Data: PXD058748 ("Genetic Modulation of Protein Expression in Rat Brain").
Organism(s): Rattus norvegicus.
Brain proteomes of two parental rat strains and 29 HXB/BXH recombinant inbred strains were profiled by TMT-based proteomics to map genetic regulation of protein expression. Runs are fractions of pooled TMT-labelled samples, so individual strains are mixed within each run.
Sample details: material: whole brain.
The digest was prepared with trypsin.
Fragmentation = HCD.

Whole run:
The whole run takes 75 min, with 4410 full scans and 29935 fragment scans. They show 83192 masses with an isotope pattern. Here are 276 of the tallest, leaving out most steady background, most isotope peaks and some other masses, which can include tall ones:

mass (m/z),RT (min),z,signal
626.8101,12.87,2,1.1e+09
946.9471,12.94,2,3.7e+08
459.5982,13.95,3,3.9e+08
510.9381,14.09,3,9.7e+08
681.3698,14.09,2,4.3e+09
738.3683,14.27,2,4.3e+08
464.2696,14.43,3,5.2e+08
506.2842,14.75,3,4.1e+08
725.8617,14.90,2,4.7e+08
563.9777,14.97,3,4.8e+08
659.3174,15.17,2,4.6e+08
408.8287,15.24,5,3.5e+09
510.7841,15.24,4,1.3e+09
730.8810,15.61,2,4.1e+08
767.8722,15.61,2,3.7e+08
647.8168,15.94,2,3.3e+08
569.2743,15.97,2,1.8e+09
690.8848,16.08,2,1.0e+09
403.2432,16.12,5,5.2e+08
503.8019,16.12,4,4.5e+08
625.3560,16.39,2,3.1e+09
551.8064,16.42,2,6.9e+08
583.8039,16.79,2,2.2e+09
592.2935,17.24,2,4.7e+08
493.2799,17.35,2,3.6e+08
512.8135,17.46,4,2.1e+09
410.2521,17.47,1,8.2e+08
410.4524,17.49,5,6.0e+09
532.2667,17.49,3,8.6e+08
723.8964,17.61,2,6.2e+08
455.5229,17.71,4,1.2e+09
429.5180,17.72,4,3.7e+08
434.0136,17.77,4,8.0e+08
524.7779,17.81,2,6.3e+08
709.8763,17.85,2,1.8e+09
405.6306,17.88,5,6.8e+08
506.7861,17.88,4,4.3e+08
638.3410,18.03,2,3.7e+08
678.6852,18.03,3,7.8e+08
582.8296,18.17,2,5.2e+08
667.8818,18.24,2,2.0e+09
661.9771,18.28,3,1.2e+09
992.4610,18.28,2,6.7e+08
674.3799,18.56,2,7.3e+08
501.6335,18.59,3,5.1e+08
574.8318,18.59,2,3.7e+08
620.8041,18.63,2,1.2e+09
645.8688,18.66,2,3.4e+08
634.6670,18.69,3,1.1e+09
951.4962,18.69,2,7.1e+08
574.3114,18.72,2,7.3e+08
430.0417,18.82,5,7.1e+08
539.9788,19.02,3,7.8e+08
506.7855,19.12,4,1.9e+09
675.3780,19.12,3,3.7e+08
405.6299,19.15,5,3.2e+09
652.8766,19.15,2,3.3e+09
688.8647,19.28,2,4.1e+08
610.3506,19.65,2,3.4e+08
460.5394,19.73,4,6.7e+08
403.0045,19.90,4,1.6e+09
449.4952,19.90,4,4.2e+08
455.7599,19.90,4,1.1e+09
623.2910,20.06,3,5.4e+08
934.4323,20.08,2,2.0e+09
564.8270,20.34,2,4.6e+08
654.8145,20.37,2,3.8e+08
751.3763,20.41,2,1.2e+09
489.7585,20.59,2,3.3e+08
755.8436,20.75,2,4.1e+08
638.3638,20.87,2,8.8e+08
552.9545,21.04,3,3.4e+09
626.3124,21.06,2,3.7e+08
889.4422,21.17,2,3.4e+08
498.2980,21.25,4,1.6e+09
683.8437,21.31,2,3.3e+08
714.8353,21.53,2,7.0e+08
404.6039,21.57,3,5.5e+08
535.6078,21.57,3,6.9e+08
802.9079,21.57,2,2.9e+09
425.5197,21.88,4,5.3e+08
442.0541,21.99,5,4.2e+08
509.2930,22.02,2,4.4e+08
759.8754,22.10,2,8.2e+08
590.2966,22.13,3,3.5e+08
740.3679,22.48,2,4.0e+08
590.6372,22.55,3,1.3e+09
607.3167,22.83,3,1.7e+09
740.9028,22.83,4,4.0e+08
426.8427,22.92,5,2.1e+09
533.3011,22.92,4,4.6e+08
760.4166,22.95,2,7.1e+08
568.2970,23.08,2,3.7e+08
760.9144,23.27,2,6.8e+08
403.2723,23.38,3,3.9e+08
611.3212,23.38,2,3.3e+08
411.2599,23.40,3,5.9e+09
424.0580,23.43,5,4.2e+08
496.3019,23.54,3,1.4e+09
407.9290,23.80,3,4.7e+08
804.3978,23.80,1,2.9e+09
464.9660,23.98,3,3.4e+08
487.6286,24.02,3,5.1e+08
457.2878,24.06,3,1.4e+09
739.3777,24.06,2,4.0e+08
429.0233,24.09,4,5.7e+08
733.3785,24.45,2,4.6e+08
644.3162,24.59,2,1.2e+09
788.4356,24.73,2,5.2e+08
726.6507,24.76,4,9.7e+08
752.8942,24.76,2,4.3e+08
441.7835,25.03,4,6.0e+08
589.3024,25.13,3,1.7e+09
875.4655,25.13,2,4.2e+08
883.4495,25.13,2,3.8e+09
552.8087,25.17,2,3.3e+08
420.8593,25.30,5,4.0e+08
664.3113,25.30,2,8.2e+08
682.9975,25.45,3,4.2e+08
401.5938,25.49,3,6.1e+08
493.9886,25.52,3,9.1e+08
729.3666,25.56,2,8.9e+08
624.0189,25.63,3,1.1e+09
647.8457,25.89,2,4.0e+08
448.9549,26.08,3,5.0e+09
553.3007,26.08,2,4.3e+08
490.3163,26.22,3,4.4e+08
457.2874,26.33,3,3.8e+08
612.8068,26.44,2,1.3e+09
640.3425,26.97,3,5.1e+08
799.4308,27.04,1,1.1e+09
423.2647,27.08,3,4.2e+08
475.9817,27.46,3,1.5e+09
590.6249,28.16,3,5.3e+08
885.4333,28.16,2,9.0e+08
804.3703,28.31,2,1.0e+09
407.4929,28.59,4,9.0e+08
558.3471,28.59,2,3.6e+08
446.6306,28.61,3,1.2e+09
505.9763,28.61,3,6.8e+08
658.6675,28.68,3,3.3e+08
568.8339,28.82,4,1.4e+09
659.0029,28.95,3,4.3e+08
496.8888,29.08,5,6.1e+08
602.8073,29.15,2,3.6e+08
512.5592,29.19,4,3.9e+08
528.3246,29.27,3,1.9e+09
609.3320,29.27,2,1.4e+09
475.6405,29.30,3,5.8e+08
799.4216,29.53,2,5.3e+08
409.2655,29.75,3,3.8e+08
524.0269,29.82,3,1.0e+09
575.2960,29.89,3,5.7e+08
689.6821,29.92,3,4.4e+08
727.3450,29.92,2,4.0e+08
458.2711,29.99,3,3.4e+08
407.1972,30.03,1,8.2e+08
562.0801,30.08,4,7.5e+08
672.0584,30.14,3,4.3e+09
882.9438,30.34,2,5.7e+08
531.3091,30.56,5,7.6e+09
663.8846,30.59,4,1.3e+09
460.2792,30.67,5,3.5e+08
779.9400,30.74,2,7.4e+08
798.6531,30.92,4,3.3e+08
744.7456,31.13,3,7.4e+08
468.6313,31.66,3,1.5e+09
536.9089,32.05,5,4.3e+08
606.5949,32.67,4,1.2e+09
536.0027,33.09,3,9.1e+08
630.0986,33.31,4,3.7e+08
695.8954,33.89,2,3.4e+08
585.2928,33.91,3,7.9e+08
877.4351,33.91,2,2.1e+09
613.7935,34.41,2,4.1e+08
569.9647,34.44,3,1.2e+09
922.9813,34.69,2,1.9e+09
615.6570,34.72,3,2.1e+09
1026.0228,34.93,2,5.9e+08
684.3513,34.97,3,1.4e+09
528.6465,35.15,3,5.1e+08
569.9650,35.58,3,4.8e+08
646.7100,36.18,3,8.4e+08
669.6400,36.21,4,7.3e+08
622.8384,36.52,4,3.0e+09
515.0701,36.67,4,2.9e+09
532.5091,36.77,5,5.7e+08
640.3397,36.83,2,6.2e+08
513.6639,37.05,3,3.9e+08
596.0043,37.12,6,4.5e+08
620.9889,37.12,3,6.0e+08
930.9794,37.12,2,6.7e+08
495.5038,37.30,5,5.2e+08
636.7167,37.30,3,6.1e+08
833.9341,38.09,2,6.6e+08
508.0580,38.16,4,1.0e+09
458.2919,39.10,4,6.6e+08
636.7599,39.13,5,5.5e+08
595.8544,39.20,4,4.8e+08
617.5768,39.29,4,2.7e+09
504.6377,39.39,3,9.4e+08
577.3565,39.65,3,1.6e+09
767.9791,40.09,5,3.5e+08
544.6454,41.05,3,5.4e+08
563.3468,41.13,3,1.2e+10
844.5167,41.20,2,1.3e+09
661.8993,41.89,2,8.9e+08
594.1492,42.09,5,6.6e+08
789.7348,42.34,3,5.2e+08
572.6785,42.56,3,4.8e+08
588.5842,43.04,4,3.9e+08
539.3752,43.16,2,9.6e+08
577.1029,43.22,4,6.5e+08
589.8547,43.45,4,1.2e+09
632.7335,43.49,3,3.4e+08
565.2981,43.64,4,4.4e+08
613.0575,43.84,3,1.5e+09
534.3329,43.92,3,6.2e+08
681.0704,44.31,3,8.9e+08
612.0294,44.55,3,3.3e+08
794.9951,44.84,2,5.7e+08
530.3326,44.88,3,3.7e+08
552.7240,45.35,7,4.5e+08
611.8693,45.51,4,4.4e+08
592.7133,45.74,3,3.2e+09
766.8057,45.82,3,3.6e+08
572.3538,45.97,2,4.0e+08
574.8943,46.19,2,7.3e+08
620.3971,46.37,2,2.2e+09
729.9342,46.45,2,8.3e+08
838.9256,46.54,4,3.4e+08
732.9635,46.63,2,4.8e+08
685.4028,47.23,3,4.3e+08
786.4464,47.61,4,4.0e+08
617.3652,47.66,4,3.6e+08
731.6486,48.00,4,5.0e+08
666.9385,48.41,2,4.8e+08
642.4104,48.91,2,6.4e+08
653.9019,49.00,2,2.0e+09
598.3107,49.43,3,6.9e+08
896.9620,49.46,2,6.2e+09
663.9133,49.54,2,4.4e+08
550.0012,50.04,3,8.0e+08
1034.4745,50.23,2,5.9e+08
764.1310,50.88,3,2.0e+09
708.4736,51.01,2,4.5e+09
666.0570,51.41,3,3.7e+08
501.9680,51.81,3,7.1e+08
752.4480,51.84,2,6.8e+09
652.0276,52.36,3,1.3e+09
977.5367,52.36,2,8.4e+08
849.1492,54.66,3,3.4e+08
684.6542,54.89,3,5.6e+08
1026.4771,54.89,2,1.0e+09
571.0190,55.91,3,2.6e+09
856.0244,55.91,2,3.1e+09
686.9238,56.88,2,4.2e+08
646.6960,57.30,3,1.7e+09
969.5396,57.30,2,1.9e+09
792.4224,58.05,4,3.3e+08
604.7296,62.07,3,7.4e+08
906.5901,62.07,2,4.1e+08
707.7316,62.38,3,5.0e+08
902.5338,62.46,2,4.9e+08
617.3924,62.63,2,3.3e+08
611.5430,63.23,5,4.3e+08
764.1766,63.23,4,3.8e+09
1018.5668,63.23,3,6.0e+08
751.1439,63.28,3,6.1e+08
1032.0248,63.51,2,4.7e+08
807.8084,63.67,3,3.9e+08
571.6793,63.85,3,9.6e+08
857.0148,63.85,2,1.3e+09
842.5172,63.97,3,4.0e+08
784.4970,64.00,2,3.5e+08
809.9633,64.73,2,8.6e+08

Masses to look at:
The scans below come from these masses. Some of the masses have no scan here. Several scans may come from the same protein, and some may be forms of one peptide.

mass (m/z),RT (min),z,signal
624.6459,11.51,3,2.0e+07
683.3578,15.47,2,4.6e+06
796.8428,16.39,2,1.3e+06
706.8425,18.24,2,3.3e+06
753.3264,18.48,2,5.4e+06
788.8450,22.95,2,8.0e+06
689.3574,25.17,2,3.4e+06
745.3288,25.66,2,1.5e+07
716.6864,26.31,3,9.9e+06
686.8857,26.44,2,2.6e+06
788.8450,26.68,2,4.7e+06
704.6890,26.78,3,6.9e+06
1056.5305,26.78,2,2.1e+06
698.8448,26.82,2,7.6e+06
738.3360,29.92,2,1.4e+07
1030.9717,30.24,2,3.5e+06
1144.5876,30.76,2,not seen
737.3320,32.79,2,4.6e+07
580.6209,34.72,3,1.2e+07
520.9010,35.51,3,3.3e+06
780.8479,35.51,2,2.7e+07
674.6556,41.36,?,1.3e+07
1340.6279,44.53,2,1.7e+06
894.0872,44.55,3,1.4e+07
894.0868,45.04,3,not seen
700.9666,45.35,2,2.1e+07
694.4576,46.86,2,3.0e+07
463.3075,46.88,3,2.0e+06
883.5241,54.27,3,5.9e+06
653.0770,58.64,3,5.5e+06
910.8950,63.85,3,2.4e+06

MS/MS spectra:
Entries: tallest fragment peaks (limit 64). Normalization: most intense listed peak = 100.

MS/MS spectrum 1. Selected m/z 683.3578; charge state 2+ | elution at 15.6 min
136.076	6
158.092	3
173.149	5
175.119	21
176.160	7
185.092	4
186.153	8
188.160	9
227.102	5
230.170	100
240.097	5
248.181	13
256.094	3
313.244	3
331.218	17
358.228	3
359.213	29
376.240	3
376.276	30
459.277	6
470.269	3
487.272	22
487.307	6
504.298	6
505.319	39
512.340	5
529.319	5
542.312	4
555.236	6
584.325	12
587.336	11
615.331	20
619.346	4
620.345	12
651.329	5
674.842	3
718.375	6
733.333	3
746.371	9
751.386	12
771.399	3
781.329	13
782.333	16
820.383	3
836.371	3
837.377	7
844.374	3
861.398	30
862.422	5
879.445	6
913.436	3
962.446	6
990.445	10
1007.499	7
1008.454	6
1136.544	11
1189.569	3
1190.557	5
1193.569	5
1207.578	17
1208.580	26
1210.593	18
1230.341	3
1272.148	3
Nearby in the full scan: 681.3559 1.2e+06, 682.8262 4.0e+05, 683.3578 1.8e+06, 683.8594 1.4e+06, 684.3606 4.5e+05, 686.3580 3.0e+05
Proposed sequence: (tmt)-EQQMDEK(tmt)
Estimated confidence: 99%
Runners-up: nothing close
From: Rabenosyn, RAB effector (Rbsn, D3ZL11)
Matched peaks:
y1	376.276
y2	505.319
y3	620.345
y4	751.386
y5	879.445
y6	1007.499
b1	359.213
b2	487.272
b3	615.331
b4	746.371
b5	861.398
b6	990.445
y2-H2O	487.307
y5-NH3	862.422
b5-NH3	844.374
a1	331.218
a2	459.277
a3	587.336
a4	718.375
a6	962.446
precursor-NH3++	674.842
whole tag	230.170

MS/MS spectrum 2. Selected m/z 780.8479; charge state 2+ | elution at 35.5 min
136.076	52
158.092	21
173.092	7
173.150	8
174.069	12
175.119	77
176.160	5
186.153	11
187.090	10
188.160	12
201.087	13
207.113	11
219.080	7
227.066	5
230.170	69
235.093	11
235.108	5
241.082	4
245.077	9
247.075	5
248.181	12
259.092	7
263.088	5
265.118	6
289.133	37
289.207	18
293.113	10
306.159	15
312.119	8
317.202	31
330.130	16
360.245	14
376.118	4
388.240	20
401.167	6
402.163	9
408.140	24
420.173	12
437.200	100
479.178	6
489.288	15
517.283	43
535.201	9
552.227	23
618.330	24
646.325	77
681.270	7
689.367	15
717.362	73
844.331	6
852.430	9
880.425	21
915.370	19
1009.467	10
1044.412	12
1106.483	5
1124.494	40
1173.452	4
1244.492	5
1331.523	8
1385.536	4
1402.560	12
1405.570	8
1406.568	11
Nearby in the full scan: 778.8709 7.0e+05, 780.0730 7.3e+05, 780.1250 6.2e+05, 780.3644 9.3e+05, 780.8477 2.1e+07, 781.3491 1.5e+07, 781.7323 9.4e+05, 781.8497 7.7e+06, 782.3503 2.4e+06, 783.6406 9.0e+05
Proposed sequence: (tmt)-SAEEAYEDMMR
Estimated confidence: 99%
Runners-up: nothing close
From: Protein bassoon (Bsn, O88778)
Matched peaks:
y1	175.119
y2	306.159
y3	437.200
y4	552.227
y5	681.270
y6	844.331
y7	915.370
y8	1044.412
y9	1173.452
y10	1244.492
b1	317.202
b2	388.240
b3	517.283
b4	646.325
b5	717.362
b6	880.425
b7	1009.467
b8	1124.494
y1-NH3	158.092
y2-NH3	289.133
y3-NH3	420.173
y4-NH3	535.201
b8-H2O	1106.483
a1	289.207
a2	360.245
a3	489.288
a4	618.330
a5	689.367
a6	852.430
internal-AE-CO	173.092
internal-AE	201.087
internal-AY-CO	207.113
internal-DM-CO	219.080
internal-ED-H2O	227.066
internal-MM-CO	235.093
internal-AY	235.108
internal-EE-H2O	241.082
internal-ED	245.077
internal-DM	247.075
internal-EE	259.092
internal-MM	263.088
internal-YE-CO	265.118
internal-YE	293.113
internal-AEE-H2O	312.119
internal-AEE	330.130
internal-EDM	376.118
internal-AEEA	401.167
internal-YED	408.140
internal-AYED	479.178
immonium Y	136.076
whole tag	230.170

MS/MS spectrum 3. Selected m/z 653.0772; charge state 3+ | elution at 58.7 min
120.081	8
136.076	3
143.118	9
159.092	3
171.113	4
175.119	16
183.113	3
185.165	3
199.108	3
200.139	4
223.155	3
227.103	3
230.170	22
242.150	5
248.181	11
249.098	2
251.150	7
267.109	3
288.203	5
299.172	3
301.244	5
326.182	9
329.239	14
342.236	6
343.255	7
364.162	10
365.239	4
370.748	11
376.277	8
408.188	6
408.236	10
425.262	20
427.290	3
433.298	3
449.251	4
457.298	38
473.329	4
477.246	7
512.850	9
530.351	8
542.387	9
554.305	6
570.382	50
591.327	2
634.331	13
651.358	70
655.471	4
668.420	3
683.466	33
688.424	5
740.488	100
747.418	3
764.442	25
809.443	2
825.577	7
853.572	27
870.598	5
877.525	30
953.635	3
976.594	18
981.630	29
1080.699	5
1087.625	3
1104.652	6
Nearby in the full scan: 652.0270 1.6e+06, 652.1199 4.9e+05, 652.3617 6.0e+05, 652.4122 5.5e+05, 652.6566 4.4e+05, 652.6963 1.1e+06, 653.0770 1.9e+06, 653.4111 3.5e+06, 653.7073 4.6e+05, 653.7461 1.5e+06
Proposed sequence: (tmt)-VQLLGLQVLLPEHLR
Estimated confidence: 99%
Runners-up: nothing close
From: BMP/retinoic acid-inducible neural-specific protein 2 (Brinp2, Q8K1M8)
Matched peaks:
y1	175.119
y2	288.203
y3	425.262
y4	554.305
y5	651.358
y5++	326.182
y6	764.442
y7	877.525
y8	976.594
y9	1104.652
b1	329.239
b2	457.298
b3	570.382
b4	683.466
b5	740.488
b6	853.572
b7	981.630
b8	1080.699
y3-NH3	408.236
y5-NH3	634.331
y6-NH3	747.418
y9-NH3	1087.625
a1	301.244
a3	542.387
a4	655.471
a6	825.577
a7	953.635
internal-LG-CO	143.118
internal-LG	171.113
internal-PE-CO	199.108
internal-HL-CO	223.155
internal-PE	227.103
internal-QL	242.150
internal-EH-H2O	249.098
internal-HL	251.150
internal-EH	267.109
internal-GLQ	299.172
internal-PEH	364.162
internal-LPEH	477.246
whole tag	230.170

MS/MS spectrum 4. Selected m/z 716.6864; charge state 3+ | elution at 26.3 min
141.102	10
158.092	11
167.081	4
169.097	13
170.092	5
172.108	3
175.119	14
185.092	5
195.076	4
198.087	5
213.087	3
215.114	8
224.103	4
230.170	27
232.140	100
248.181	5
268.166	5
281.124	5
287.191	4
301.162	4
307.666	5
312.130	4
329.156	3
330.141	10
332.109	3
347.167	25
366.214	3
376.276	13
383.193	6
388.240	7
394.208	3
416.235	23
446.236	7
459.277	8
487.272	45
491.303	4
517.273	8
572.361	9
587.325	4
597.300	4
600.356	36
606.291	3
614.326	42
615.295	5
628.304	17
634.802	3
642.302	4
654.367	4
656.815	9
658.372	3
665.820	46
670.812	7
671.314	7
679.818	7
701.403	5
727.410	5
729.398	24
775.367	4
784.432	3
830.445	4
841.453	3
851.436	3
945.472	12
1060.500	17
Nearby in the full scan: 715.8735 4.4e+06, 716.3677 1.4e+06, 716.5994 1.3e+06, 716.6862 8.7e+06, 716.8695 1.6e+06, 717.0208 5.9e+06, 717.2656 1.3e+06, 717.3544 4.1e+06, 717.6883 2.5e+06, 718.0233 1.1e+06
Proposed sequence: (tmt)-GEAIETDDTM(ox)GGIPAVNGR
Estimated confidence: 99%
Runners-up: nothing close
From: 1-phosphatidylinositol-4-phosphate 5-kinase (Pip5k1c, F1M8H6)
Matched peaks:
y1	175.119
y2	232.140
b1	287.191
b2	416.235
b3	487.272
b4	600.356
b5	729.398
b6	830.445
b7	945.472
b8	1060.500
y1-NH3	158.092
y2-NH3	215.114
y3-NH3	329.156
a2	388.240
a3	459.277
a4	572.361
a5	701.403
internal-PA-CO	141.102
internal-PA	169.097
internal-GIP	268.166
internal-TDD	332.109
whole tag	230.170

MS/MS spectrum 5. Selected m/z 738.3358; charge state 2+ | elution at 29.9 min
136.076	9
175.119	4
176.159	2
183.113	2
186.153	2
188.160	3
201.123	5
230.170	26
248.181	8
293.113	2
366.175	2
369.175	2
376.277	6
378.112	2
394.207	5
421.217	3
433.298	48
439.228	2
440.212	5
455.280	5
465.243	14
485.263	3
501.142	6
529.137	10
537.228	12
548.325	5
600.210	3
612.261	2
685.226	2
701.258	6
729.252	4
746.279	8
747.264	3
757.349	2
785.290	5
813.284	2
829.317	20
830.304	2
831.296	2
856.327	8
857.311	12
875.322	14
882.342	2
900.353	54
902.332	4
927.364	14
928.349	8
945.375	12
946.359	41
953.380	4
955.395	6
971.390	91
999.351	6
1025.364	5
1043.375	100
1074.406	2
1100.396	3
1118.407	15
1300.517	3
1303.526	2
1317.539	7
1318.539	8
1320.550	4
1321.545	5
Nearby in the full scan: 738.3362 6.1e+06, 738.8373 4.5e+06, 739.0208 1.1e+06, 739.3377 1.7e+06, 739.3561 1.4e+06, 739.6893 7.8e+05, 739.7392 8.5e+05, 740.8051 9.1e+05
Proposed sequence: no peptide assigned

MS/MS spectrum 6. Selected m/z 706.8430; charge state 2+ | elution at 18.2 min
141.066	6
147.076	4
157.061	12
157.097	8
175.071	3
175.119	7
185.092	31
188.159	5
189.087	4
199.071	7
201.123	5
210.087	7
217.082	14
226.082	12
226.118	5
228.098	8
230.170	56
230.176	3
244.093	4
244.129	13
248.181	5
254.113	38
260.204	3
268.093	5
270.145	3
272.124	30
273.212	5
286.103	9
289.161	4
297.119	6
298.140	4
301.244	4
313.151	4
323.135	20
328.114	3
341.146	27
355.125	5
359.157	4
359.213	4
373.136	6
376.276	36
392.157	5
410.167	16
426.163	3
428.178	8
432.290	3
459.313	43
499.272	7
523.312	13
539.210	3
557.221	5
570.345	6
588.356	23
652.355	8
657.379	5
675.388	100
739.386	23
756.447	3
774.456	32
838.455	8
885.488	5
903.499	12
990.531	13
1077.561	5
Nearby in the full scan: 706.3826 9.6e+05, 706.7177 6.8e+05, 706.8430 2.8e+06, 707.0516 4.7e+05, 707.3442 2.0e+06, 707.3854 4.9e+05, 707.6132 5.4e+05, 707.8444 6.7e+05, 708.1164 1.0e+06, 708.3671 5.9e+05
Proposed sequence: (ac)-AASSSEVSEM(ox)K(tmt)
Estimated confidence: 99%
Runners-up: nothing close
From: Proline-rich transmembrane protein 2 (Prrt2, D3ZFB6)
Matched peaks:
y1	376.276
y2	523.312
y3	652.355
y4	739.386
y5	838.455
b2	185.092
b3	272.124
b4	359.157
y2-CH4SO	459.313
y3-CH4SO	588.356
y4-CH4SO	675.388
y5-CH4SO	774.456
y6-CH4SO	903.499
y7-CH4SO	990.531
y8-CH4SO	1077.561
b3-H2O	254.113
b4-H2O	341.146
b5-H2O	428.178
b6-H2O	557.221
a2	157.097
a3	244.129
whole tag	230.170

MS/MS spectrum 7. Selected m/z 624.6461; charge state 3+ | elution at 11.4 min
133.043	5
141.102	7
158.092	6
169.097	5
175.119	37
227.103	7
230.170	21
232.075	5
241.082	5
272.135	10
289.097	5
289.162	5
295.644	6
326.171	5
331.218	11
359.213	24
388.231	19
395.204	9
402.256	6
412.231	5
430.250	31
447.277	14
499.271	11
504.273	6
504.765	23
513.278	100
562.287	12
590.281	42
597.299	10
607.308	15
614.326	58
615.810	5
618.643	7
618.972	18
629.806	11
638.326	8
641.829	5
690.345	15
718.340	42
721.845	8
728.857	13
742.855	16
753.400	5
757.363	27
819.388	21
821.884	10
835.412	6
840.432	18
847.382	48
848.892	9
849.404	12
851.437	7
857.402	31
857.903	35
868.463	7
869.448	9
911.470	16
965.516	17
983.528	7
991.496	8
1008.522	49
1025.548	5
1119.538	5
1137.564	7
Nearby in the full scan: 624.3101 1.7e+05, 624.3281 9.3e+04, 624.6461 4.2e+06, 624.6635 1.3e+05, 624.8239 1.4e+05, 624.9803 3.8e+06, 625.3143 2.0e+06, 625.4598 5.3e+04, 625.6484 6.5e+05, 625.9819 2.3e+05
Proposed sequence: (tmt)-EAC(cam)QEPASRPEVNR
Estimated confidence: 99%
Runners-up: nothing close
From: Proline-rich transmembrane protein 2 (Prrt2, D3ZFB6)
Matched peaks:
y1	175.119
y2	289.162
y3	388.231
y5	614.326
y9	1025.548
y9++	513.278
y11++	641.829
y12++	721.845
y13++	757.363
b1	359.213
b2	430.250
b3	590.281
b4	718.340
b5	847.382
b9++	629.806
b11++	742.855
b13++	849.404
y1-NH3	158.092
y2-NH3	272.135
y5-NH3	597.299
y6-NH3	753.400
y7-NH3	840.432
y8-NH3	911.470
y9-NH3	1008.522
y9-H2O++	504.273
y9-NH3++	504.765
y10-NH3	1137.564
a1	331.218
a2	402.256
a3	562.287
a4	690.345
a5	819.388
precursor-H2O+++	618.643
precursor-NH3+++	618.972
internal-PA-CO	141.102
internal-PA	169.097
internal-EP	227.103
internal-AC(cam)	232.075
internal-C(cam)Q	289.097
internal-PEV	326.171
internal-PASR	412.231
internal-PASRPE	638.326
immonium C(cam)	133.043
whole tag	230.170

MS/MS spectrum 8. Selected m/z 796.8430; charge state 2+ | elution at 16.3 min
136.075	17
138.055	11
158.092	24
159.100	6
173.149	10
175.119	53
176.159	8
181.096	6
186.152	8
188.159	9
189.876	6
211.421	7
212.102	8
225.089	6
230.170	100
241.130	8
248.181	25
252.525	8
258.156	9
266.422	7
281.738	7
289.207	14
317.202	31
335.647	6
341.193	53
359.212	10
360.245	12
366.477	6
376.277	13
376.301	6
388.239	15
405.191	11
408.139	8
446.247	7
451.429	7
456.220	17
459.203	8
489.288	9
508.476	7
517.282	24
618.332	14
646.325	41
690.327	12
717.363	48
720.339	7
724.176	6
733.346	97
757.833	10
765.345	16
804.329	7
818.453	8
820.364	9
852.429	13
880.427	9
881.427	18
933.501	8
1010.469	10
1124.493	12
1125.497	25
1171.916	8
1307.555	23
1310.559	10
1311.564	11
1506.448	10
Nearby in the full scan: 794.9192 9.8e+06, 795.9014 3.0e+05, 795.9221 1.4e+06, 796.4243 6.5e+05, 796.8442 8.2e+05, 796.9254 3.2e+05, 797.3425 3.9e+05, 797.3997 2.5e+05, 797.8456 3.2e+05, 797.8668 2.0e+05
Compared with scan 2, the neutral mass is about 31.99 Da heavier. The peaks in common include scan 2's b1, b2, b3, b4, b5, b6, b8 and y1.
Proposed sequence: (tmt)-SAEEAYEDM(ox)M(ox)R
Estimated confidence: 99%
Runners-up: nothing close
From: Protein bassoon (Bsn, O88778)
Matched peaks:
y1	175.119
b1	317.202
b2	388.239
b3	517.282
b4	646.325
b5	717.363
b6	880.427
b8	1124.493
y1-NH3	158.092
y2-CH4SO	258.156
y3-CH4SO	405.191
a1	289.207
a2	360.245
a3	489.288
a4	618.332
a6	852.429
internal-YED	408.139
immonium Y	136.075
whole tag	230.170

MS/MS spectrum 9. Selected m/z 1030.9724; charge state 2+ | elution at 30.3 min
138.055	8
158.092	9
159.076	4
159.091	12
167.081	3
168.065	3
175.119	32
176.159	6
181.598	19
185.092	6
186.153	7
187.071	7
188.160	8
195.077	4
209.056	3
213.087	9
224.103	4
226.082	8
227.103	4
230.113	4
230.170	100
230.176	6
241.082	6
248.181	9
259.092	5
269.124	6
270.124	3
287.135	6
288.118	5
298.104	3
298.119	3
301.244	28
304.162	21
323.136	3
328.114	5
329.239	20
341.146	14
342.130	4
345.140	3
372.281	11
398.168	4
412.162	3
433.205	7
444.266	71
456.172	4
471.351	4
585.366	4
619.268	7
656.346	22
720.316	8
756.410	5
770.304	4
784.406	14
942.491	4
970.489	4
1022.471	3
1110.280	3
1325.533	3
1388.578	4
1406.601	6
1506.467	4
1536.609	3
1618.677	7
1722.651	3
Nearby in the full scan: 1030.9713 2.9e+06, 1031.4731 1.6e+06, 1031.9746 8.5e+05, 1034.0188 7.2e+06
Proposed sequence: (tmt)-VDPDQWNQETGEEER
Estimated confidence: 99%
Runners-up: nothing close
From: Interleukin-1 receptor accessory protein-like 1 (Il1rapl1, P59824)
Matched peaks:
y1	175.119
y2	304.162
y3	433.205
y5	619.268
y6	720.316
b1	329.239
b2	444.266
b4	656.346
b5	784.406
b6	970.489
y1-NH3	158.092
y2-NH3	287.135
y11-NH3	1388.578
a1	301.244
a5	756.410
a6	942.491
internal-TG	159.076
internal-DP-CO	185.092
internal-GE	187.071
internal-DP	213.087
internal-EE-H2O	241.082
internal-EE	259.092
internal-ETG	288.118
internal-DPD	328.114
internal-PDQ	341.146
internal-DPDQ	456.172
immonium W	159.091
whole tag	230.170

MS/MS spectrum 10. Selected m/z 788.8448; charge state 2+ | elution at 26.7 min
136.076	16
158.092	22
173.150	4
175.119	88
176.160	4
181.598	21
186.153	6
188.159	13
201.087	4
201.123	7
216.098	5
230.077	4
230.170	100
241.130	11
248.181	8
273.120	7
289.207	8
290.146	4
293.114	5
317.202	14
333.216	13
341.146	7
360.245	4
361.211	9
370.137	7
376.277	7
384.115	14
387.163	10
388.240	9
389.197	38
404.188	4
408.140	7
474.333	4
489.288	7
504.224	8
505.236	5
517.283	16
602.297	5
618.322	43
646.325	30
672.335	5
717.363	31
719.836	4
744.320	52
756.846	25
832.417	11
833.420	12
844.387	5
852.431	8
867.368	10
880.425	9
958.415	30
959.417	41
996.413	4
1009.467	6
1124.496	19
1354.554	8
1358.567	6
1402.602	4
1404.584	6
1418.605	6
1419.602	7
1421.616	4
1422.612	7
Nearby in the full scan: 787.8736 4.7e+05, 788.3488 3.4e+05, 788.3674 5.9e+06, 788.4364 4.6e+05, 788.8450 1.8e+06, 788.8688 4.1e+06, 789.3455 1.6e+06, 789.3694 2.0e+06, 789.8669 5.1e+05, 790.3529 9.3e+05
Relative to scan 8, this peptide measures about 16.00 Da lighter. Recurring here: that scan's b1, b2, b3, b4, b5, b6, b8 and y1.
Proposed sequence: (tmt)-SAEEAYEDM(ox)MR
Estimated confidence: 50%
Runners-up: (tmt)-SAEEAYEDMM(ox)R (prob. 45%)
Positional isomers that this scan does not fully resolve.
From: Protein bassoon (Bsn, O88778)
Matched peaks for the leading candidate:
y1	175.119
b1	317.202
b2	388.240
b3	517.283
b4	646.325
b5	717.363
b6	880.425
b7	1009.467
b8	1124.496
y1-NH3	158.092
y3-CH4SO	389.197
y4-CH4SO	504.224
y7-CH4SO	867.368
y8-CH4SO	996.413
a1	289.207
a2	360.245
a3	489.288
a6	852.431
precursor-CH4SO++	756.846
internal-YED	408.140
immonium Y	136.076
whole tag	230.170

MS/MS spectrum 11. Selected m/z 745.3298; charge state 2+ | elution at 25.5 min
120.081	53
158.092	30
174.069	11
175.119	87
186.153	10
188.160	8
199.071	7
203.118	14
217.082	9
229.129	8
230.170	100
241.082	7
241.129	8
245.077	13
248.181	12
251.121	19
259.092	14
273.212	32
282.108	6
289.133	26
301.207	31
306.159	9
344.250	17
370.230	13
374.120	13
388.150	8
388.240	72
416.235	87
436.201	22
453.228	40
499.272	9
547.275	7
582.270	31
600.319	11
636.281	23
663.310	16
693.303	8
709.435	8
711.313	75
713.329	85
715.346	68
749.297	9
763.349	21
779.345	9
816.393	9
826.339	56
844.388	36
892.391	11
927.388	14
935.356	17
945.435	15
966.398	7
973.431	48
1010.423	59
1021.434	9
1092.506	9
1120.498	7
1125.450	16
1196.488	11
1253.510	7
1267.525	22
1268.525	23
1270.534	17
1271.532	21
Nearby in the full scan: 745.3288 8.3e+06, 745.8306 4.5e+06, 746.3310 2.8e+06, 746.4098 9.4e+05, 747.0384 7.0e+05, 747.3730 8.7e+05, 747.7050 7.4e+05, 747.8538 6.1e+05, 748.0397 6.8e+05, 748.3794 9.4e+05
Proposed sequence: (tmt)-ADM(ox)TDEEFMR
Estimated confidence: 99%
Runners-up: nothing close
From: Protein bassoon (Bsn, O88778)
Matched peaks:
y1	175.119
y2	306.159
y3	453.228
y4	582.270
y5	711.313
y6	826.339
y7	927.388
b1	301.207
b2	416.235
b5	779.345
y1-NH3	158.092
y2-NH3	289.133
y3-NH3	436.201
y5-H2O	693.303
y8-CH4SO	1010.423
y9-CH4SO	1125.450
b3-CH4SO	499.272
b4-CH4SO	600.319
b5-CH4SO	715.346
b6-CH4SO	844.388
b7-CH4SO	973.431
b8-CH4SO	1120.498
a1	273.212
a2	388.240
precursor-CH4SO++	713.329
internal-TD-H2O	199.071
internal-TD	217.082
internal-EE-H2O	241.082
internal-DE	245.077
internal-EE	259.092
internal-DEE	374.120
immonium F	120.081
whole tag	230.170

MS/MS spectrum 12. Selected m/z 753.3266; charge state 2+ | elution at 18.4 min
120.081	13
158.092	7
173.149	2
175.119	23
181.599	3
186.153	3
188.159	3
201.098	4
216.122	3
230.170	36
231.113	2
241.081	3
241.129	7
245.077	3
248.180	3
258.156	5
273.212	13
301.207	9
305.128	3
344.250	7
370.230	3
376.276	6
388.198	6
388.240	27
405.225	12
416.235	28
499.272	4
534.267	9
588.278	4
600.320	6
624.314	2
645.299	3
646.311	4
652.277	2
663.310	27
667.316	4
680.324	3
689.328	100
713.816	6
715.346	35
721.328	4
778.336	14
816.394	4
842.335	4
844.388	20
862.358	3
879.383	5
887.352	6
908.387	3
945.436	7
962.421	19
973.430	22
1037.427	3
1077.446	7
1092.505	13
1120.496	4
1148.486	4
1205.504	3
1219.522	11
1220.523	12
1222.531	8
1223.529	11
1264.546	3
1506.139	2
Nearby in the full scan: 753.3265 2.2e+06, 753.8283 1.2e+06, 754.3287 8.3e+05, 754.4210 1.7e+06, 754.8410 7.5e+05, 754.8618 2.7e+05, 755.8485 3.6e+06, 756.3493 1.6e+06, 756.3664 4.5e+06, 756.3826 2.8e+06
Compared with scan 11, the neutral mass is about 15.99 Da heavier. Recurring here: scan 11's b1, b2 and y1. Shifted by that mass: scan 11's y6 to 842.335.
Proposed sequence: (tmt)-ADM(ox)TDEEFM(ox)R
Estimated confidence: 99%
Runners-up: nothing close
From: Protein bassoon (Bsn, O88778)
Matched peaks:
y1	175.119
y6	842.335
b1	301.207
b2	416.235
b6	908.387
b7	1037.427
y1-NH3	158.092
y2-CH4SO	258.156
y2-NH3	305.128
y3-CH4SO	405.225
y4-CH4SO	534.267
y5-CH4SO	663.310
y6-CH4SO	778.336
y7-CH4SO	879.383
b3-CH4SO	499.272
b4-CH4SO	600.320
b4-H2O	646.311
b5-CH4SO	715.346
b6-CH4SO	844.388
b7-CH4SO	973.430
b8-CH4SO	1120.496
a1	273.212
a2	388.240
precursor-CH4SO++	721.328
immonium F	120.081
whole tag	230.170

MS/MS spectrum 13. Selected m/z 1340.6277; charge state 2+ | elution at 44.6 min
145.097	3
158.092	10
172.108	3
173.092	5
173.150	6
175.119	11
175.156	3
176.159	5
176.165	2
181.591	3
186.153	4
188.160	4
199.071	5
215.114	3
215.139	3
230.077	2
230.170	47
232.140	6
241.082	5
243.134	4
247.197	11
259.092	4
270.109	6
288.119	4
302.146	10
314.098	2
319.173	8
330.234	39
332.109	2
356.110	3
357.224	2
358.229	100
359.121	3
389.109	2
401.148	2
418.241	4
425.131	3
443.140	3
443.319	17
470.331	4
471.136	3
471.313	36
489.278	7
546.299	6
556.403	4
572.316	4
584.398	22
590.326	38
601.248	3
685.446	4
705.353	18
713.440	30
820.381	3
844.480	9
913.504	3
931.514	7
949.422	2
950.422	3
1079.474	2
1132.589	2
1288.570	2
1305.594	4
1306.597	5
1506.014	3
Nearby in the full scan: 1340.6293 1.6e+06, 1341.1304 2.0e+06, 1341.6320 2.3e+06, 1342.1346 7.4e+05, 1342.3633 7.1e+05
Proposed sequence: (tmt)-QILEMSAEEDNLEEDDTAVSGR
Estimated confidence: 99%
Runners-up: nothing close
From: Protein bassoon (Bsn, O88778)
Matched peaks:
y1	175.119
y2	232.140
y3	319.173
y4	418.241
y5	489.278
y6	590.326
y7	705.353
y8	820.381
y9	949.422
y12	1305.594
b1	358.229
b2	471.313
b3	584.398
b4	713.440
b5	844.480
b6	931.514
y1-NH3	158.092
y2-NH3	215.114
y3-NH3	302.146
y6-H2O	572.316
y12-NH3	1288.570
b6-H2O	913.504
a1	330.234
a2	443.319
a3	556.403
a4	685.446
internal-TA-CO	145.097
internal-TA	173.092
internal-LE-CO	215.139
internal-DN	230.077
internal-EE-H2O	241.082
internal-LE	243.134
internal-EE	259.092
internal-SAE-H2O	270.109
internal-SAE	288.119
internal-DDT-H2O	314.098
internal-DDT	332.109
internal-EDN	359.121
whole tag	230.170
y12 isotope	1306.597

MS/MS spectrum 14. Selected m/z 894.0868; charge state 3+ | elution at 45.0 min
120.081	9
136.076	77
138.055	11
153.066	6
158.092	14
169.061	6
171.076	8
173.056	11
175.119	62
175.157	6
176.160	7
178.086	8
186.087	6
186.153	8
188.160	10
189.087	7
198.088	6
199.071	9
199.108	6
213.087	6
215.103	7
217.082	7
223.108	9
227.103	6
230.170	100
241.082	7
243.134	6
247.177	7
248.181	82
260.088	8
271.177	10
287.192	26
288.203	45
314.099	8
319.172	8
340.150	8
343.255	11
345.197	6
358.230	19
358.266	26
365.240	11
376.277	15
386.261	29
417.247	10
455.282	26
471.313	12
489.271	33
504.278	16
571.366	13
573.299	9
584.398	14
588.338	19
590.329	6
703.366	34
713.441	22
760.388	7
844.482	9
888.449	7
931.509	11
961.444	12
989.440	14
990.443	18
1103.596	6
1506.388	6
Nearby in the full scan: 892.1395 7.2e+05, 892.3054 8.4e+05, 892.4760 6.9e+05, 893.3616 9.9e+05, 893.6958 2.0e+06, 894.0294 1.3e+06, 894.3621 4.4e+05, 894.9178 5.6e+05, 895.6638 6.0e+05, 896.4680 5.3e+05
The same neutral mass as scan 13, in a different charge state and at about the same time. The peaks in common include scan 13's b2, b3, b4, b5, b6, y1, y3 and y6.
Proposed sequence: (tmt)-QILEMSAEEDNLEEDDTAVSGR
Estimated confidence: 90%
Runners-up: nothing close
From: Protein bassoon (Bsn, O88778)
Matched peaks:
y1	175.119
y3	319.172
y6	590.329
b1	358.230
b2	471.313
b3	584.398
b4	713.441
b5	844.482
b6	931.509
y1-NH3	158.092
y6-NH3	573.299
whole tag	230.170

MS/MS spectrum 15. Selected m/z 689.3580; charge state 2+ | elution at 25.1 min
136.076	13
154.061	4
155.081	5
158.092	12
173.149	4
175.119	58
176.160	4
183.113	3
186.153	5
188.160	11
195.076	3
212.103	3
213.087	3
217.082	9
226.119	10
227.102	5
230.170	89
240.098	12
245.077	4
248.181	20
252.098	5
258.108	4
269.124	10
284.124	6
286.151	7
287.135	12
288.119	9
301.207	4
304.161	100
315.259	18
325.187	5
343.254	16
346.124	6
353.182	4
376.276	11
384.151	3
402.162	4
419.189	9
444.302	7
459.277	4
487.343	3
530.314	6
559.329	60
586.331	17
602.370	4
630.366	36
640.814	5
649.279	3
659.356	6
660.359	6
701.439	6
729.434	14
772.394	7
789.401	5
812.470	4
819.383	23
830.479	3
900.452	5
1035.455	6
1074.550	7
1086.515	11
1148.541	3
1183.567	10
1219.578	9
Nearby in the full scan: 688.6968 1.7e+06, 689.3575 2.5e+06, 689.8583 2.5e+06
Proposed sequence: (tmt)-LTDAVTEDER
Estimated confidence: 99%
Runners-up: nothing close
From: Thyroid hormone receptor interactor 11 (Trip11, A0A8I5ZKA2)
Matched peaks:
y1	175.119
y2	304.161
y3	419.189
y5	649.279
y7	819.383
y9	1035.455
b1	343.254
b2	444.302
b3	559.329
b4	630.366
b5	729.434
b6	830.479
b8	1074.550
y1-NH3	158.092
y2-H2O	286.151
y2-NH3	287.135
y3-NH3	402.162
b6-H2O	812.470
a1	315.259
a4	602.370
a5	701.439
internal-TD	217.082
internal-ED	245.077
internal-TDA	288.119
internal-TED	346.124
whole tag	230.170

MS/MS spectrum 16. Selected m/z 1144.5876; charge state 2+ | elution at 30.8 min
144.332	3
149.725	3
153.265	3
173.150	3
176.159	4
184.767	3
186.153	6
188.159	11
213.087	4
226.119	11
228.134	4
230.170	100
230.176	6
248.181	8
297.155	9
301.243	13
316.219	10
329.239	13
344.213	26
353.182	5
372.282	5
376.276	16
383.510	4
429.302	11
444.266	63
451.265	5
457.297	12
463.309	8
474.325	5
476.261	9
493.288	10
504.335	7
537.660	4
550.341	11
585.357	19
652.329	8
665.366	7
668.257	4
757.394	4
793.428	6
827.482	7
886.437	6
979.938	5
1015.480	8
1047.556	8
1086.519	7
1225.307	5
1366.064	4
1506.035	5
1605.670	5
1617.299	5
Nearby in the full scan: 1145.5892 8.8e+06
Proposed sequence: (tmt)-VDPESEEAPQALQDSSK(tmt)
Estimated confidence: 99%
Runners-up: nothing close
From: Pre-B-cell leukemia transcription factor-interacting protein 1 (Pbxip1, A2VD12)
Matched peaks:
y1	376.276
y2	463.309
y3	550.341
y4	665.366
y5	793.428
b1	329.239
b2	444.266
b5	757.394
b6	886.437
b7	1015.480
b8	1086.519
a1	301.243
internal-APQ	297.155
whole tag	230.170

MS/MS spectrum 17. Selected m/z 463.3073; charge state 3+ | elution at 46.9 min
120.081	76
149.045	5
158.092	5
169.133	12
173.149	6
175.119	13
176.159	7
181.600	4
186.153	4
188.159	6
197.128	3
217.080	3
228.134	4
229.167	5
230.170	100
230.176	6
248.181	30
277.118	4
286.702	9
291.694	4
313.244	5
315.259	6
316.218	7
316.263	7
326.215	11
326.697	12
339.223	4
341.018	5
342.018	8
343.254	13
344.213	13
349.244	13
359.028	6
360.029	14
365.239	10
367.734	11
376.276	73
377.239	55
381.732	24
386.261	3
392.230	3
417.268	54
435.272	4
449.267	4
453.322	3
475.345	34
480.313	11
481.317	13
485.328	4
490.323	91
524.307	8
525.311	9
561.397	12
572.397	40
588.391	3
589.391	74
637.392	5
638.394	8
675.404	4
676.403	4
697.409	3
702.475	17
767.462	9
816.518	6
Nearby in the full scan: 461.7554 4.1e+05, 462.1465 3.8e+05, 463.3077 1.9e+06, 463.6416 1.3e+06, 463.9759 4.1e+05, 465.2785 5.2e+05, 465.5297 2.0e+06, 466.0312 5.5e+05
Proposed sequence: (tmt)-FLVLNPVK(tmt)
Estimated confidence: 99%
Runners-up: nothing close
From: MAP/microtubule affinity-regulating kinase 3 (Mark3, Q8VHF0)
Matched peaks:
y1	376.276
y2	475.345
y3	572.397
y3++	286.702
b1	377.239
b2	490.323
b3	589.391
b4	702.475
b5	816.518
a1	349.244
a3	561.397
internal-PV-CO	169.133
internal-PV	197.128
internal-LN	228.134
immonium F	120.081
whole tag	230.170

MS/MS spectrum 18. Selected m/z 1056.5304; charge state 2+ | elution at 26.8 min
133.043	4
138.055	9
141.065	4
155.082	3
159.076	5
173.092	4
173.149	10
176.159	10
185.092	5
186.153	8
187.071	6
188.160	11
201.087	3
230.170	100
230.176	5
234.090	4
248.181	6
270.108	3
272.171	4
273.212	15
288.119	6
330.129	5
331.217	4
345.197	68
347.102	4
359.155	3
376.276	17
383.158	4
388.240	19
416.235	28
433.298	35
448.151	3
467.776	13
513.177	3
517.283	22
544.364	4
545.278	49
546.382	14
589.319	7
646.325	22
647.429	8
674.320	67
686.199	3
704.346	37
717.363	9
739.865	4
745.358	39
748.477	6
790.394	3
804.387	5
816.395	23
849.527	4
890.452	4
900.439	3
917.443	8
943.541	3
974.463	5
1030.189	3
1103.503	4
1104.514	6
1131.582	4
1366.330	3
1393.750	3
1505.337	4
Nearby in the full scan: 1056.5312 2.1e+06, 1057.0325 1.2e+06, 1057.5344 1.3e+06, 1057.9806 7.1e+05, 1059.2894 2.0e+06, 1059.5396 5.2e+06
Proposed sequence: (tmt)-DAEEAATGEC(cam)TTTLGK(tmt)
Estimated confidence: 99%
Runners-up: nothing close
From: T-kininogen 2 (P08932) (or a close relative)
Matched peaks:
y1	376.276
y2	433.298
y3	546.382
y4	647.429
y5	748.477
y6	849.527
b1	345.197
b2	416.235
b3	545.278
b4	674.320
b5	745.358
b6	816.395
b7	917.443
b8	974.463
b9	1103.503
a2	388.240
a3	517.283
a4	646.325
a5	717.363
internal-TG-H2O	141.065
internal-AT-H2O	155.082
internal-TG	159.076
internal-AT	173.092
internal-GE	187.071
internal-AE	201.087
internal-TGE-H2O	270.108
internal-TGE	288.119
internal-AEE	330.129
internal-GEC(cam)	347.102
internal-ATGE	359.155
internal-TGEC(cam)	448.151
immonium C(cam)	133.043
whole tag	230.170
b9 isotope	1104.514

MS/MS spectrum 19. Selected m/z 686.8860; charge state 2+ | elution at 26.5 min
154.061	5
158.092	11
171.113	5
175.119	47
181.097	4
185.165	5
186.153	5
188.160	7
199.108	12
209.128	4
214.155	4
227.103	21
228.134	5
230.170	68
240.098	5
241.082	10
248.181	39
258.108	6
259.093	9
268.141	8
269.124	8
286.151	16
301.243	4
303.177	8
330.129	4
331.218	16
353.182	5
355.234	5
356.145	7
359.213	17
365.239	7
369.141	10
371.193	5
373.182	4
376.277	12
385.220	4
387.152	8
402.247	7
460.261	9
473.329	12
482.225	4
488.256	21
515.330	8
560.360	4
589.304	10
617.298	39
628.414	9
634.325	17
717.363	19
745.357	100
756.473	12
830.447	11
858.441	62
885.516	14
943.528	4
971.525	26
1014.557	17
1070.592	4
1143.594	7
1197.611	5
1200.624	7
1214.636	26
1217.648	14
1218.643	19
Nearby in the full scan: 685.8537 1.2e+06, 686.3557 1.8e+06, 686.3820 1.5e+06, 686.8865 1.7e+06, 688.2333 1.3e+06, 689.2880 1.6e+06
Proposed sequence: (tmt)-EEEQLLVQR
Estimated confidence: 99%
Runners-up: nothing close
From: Protein bassoon (Bsn, O88778)
Matched peaks:
y1	175.119
y2	303.177
y3	402.247
y4	515.330
y5	628.414
y6	756.473
y7	885.516
y8	1014.557
b1	359.213
b2	488.256
b3	617.298
b4	745.357
b5	858.441
b6	971.525
b7	1070.592
y1-NH3	158.092
y2-NH3	286.151
y3-NH3	385.220
a1	331.218
a2	460.261
a3	589.304
a4	717.363
a5	830.447
a6	943.528
internal-VQ	228.134
internal-EQ-H2O	240.098
internal-EE-H2O	241.082
internal-EQ	258.108
internal-EE	259.093
internal-EQL-H2O	353.182
internal-QLL	355.234
internal-EEQ-H2O	369.141
internal-EQL	371.193
internal-EEQ	387.152
whole tag	230.170

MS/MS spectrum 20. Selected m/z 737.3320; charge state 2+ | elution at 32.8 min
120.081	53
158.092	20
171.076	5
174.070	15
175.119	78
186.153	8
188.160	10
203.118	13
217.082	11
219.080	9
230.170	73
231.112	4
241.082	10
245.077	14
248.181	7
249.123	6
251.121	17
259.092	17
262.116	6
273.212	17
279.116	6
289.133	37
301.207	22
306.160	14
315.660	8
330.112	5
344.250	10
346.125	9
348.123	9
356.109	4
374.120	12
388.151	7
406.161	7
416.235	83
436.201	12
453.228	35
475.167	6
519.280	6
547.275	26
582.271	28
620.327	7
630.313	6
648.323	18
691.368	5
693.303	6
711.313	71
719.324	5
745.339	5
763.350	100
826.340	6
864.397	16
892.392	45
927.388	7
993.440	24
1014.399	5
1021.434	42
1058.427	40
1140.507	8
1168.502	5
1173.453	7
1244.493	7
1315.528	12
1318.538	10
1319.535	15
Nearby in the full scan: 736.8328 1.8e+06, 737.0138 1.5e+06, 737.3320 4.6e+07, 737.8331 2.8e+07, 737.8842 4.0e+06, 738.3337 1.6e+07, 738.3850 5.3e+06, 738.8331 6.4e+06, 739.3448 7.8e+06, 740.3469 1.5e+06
Relative to scan 11, this peptide measures about 16.00 Da lighter. Shared peaks include that scan's b2, y1, y2, y3, y4, y5, y6 and y7. Moved by the same mass: scan 11's b5 to 763.350.
Proposed sequence: (tmt)-ADMTDEEFMR
Estimated confidence: 99%
Runners-up: nothing close
From: Protein bassoon (Bsn, O88778)
Matched peaks:
y1	175.119
y2	306.160
y3	453.228
y4	582.271
y5	711.313
y6	826.340
y7	927.388
y8	1058.427
y9	1173.453
b1	301.207
b2	416.235
b3	547.275
b4	648.323
b5	763.350
b6	892.392
b7	1021.434
b8	1168.502
y1-NH3	158.092
y2-NH3	289.133
y3-NH3	436.201
y5-H2O	693.303
b4-H2O	630.313
b5-H2O	745.339
a1	273.212
a3	519.280
a4	620.327
a6	864.397
a7	993.440
a8	1140.507
internal-TD	217.082
internal-EE-H2O	241.082
internal-DE	245.077
internal-FM-CO	251.121
internal-EE	259.092
internal-FM	279.116
internal-DMT-H2O	330.112
internal-TDE	346.125
internal-DMT	348.123
internal-DEE-H2O	356.109
internal-DEE	374.120
internal-EEF-H2O	388.151
internal-EEF	406.161
internal-TDEE	475.167
immonium F	120.081
whole tag	230.170

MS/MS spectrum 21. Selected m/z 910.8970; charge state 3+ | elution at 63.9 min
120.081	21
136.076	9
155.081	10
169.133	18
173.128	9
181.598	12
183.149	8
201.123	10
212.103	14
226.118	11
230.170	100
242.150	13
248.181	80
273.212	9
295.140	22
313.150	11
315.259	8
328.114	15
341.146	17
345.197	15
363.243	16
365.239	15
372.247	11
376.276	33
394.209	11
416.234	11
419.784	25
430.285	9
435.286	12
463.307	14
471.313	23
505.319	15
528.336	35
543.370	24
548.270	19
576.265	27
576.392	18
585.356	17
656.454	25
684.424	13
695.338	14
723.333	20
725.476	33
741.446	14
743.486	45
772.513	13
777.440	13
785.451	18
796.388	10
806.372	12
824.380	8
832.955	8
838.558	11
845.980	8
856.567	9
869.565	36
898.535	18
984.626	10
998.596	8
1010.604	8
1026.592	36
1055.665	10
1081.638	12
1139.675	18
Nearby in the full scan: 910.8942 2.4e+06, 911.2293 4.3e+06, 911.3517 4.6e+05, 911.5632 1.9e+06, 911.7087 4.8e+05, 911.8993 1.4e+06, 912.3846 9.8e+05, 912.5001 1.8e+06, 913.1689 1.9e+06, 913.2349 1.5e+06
Proposed sequence: (tmt)-LQWQLQIPGGTVVLVPPVLSK(tmt)
Estimated confidence: 99%
Runners-up: nothing close
From: Immunoglobulin superfamily containing leucine-rich repeat protein 2 (Islr2, M0R4G0)
Matched peaks:
y1	376.276
y2	463.307
y3	576.392
y5	772.513
y6	869.565
y6++	435.286
b2	471.313
b4	785.451
b5	898.535
b6	1026.592
b7	1139.675
a1	315.259
a6	998.596
internal-PGG	212.103
internal-PGGT	313.150
whole tag	230.170

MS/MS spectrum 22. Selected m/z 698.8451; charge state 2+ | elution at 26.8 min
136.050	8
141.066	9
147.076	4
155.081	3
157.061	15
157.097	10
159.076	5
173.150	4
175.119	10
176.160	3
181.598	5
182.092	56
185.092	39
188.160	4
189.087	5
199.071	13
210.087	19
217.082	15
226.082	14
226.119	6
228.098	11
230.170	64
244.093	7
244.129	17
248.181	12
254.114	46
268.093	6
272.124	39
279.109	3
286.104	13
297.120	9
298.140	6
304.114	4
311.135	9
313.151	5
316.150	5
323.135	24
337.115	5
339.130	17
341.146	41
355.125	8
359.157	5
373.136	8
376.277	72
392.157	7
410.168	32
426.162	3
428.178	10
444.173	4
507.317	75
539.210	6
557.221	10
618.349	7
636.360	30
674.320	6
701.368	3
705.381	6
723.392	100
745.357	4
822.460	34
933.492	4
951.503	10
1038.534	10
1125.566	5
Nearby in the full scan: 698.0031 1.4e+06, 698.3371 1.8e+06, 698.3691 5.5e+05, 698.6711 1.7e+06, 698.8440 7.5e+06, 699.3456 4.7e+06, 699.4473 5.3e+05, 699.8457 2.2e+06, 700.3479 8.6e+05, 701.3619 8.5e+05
Against scan 6, this peptide measures about 16.00 Da lighter. The peaks in common include scan 6's b2, b3, b4 and y1. Shifted by that mass: scan 6's y2 to 507.317, y3 to 636.360, y4 to 723.392, y5 to 822.460.
Proposed sequence: (ac)-AASSSEVSEMK(tmt)
Estimated confidence: 99%
Runners-up: nothing close
From: Proline-rich transmembrane protein 2 (Prrt2, D3ZFB6)
Matched peaks:
y1	376.277
y2	507.317
y3	636.360
y4	723.392
y5	822.460
y6	951.503
y7	1038.534
y8	1125.566
b2	185.092
b3	272.124
b4	359.157
y3-H2O	618.349
y4-H2O	705.381
y6-H2O	933.492
b3-H2O	254.114
b4-H2O	341.146
b5-H2O	428.178
b6-H2O	557.221
a2	157.097
a3	244.129
internal-AS-H2O	141.066
internal-AS	159.076
internal-SE-CO	189.087
internal-SE-H2O	199.071
internal-SE	217.082
internal-SSE-H2O	286.104
internal-SEV-H2O	298.140
internal-SSE	304.114
internal-SEV	316.150
whole tag	230.170

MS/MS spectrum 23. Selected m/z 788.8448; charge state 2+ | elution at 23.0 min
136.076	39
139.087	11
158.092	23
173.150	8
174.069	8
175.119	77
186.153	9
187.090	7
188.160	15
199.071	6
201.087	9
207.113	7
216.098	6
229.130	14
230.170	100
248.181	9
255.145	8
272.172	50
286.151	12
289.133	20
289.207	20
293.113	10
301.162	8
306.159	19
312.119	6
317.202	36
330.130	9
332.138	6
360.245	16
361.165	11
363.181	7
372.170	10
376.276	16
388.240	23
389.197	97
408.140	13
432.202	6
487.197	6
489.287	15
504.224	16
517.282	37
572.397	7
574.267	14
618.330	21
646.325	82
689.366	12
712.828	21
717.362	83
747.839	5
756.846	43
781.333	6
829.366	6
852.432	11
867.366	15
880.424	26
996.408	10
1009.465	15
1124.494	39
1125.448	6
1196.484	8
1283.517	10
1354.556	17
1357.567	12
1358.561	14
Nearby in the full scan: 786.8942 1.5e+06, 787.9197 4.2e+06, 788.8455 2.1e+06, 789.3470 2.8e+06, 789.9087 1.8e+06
Against scan 8, the neutral mass is about 16.00 Da lighter. The peaks in common include that scan's b1, b2, b3, b4, b5, b6, b8 and y1.
Proposed sequence: (tmt)-SAEEAYEDM(ox)MR
Estimated confidence: 98%
Runners-up: nothing close
From: Protein bassoon (Bsn, O88778)
Matched peaks:
y1	175.119
y2	306.159
b1	317.202
b2	388.240
b3	517.282
b4	646.325
b5	717.362
b6	880.424
b7	1009.465
b8	1124.494
y1-NH3	158.092
y2-NH3	289.133
y3-CH4SO	389.197
y4-CH4SO	504.224
y7-CH4SO	867.366
y8-CH4SO	996.408
y9-CH4SO	1125.448
y10-CH4SO	1196.484
a1	289.207
a2	360.245
a3	489.287
a4	618.330
a5	689.366
a6	852.432
precursor-CH4SO++	756.846
internal-AE	201.087
internal-YE	293.113
internal-AEE-H2O	312.119
internal-AEE	330.130
internal-YED	408.140
immonium Y	136.076
whole tag	230.170

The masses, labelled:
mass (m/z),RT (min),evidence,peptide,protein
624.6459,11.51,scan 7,(tmt)-EAC(cam)QEPASRPEVNR,Prrt2
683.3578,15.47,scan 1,(tmt)-EQQMDEK(tmt),Rbsn
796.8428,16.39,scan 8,(tmt)-SAEEAYEDM(ox)M(ox)R,Bsn
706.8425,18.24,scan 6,(ac)-AASSSEVSEM(ox)K(tmt),Prrt2
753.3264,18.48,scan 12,(tmt)-ADM(ox)TDEEFM(ox)R,Bsn
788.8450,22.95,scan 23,(tmt)-SAEEAYEDM(ox)MR,Bsn
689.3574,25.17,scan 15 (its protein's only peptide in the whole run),(tmt)-LTDAVTEDER,Trip11 (rests on one peptide)
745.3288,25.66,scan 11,(tmt)-ADM(ox)TDEEFMR,Bsn
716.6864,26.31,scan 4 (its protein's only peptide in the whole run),(tmt)-GEAIETDDTM(ox)GGIPAVNGR,Pip5k1c (rests on one peptide)
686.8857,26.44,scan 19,(tmt)-EEEQLLVQR,Bsn
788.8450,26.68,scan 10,(tmt)-SAEEAYEDM(ox)MR (site uncertain),Bsn
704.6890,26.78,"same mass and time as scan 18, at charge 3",(tmt)-DAEEAATGEC(cam)TTTLGK(tmt),T-kininogen 2 (P08932) (or a close relative)
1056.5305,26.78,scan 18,(tmt)-DAEEAATGEC(cam)TTTLGK(tmt),T-kininogen 2 (P08932) (or a close relative)
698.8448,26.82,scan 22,(ac)-AASSSEVSEMK(tmt),Prrt2
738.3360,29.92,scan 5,unassigned,-
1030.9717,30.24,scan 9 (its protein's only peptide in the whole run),(tmt)-VDPDQWNQETGEEER,Il1rapl1 (rests on one peptide)
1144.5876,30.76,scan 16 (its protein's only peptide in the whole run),(tmt)-VDPESEEAPQALQDSSK(tmt),Pbxip1 (rests on one peptide)
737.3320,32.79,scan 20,(tmt)-ADMTDEEFMR,Bsn
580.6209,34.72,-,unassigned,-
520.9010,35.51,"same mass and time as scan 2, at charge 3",(tmt)-SAEEAYEDMMR,Bsn
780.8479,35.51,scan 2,(tmt)-SAEEAYEDMMR,Bsn
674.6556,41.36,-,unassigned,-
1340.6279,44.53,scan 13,(tmt)-QILEMSAEEDNLEEDDTAVSGR,Bsn
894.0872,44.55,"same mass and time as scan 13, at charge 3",(tmt)-QILEMSAEEDNLEEDDTAVSGR,Bsn
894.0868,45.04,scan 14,(tmt)-QILEMSAEEDNLEEDDTAVSGR,Bsn
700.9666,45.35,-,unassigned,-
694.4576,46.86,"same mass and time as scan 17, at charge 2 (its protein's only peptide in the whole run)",(tmt)-FLVLNPVK(tmt),Mark3 (rests on one peptide)
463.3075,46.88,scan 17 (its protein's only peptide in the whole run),(tmt)-FLVLNPVK(tmt),Mark3 (rests on one peptide)
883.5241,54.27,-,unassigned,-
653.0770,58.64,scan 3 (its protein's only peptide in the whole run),(tmt)-VQLLGLQVLLPEHLR,Brinp2 (rests on one peptide)
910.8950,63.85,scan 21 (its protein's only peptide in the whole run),(tmt)-LQWQLQIPGGTVVLVPPVLSK(tmt),Islr2 (rests on one peptide)

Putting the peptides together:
- Scans 2, 8, 10, 11, 12, 13, 14, 19, 20 and 23: 4 peptides of Protein bassoon (Bsn, O88778). These scans cover residues 831-840, 842-863, 1178-1188 and 2400-2408 of its 3938 residues.
- Scans 6, 7 and 22: 2 peptides of Proline-rich transmembrane protein 2 (Prrt2, D3ZFB6). These scans cover residues 2-12 and 103-116 of its 344 residues.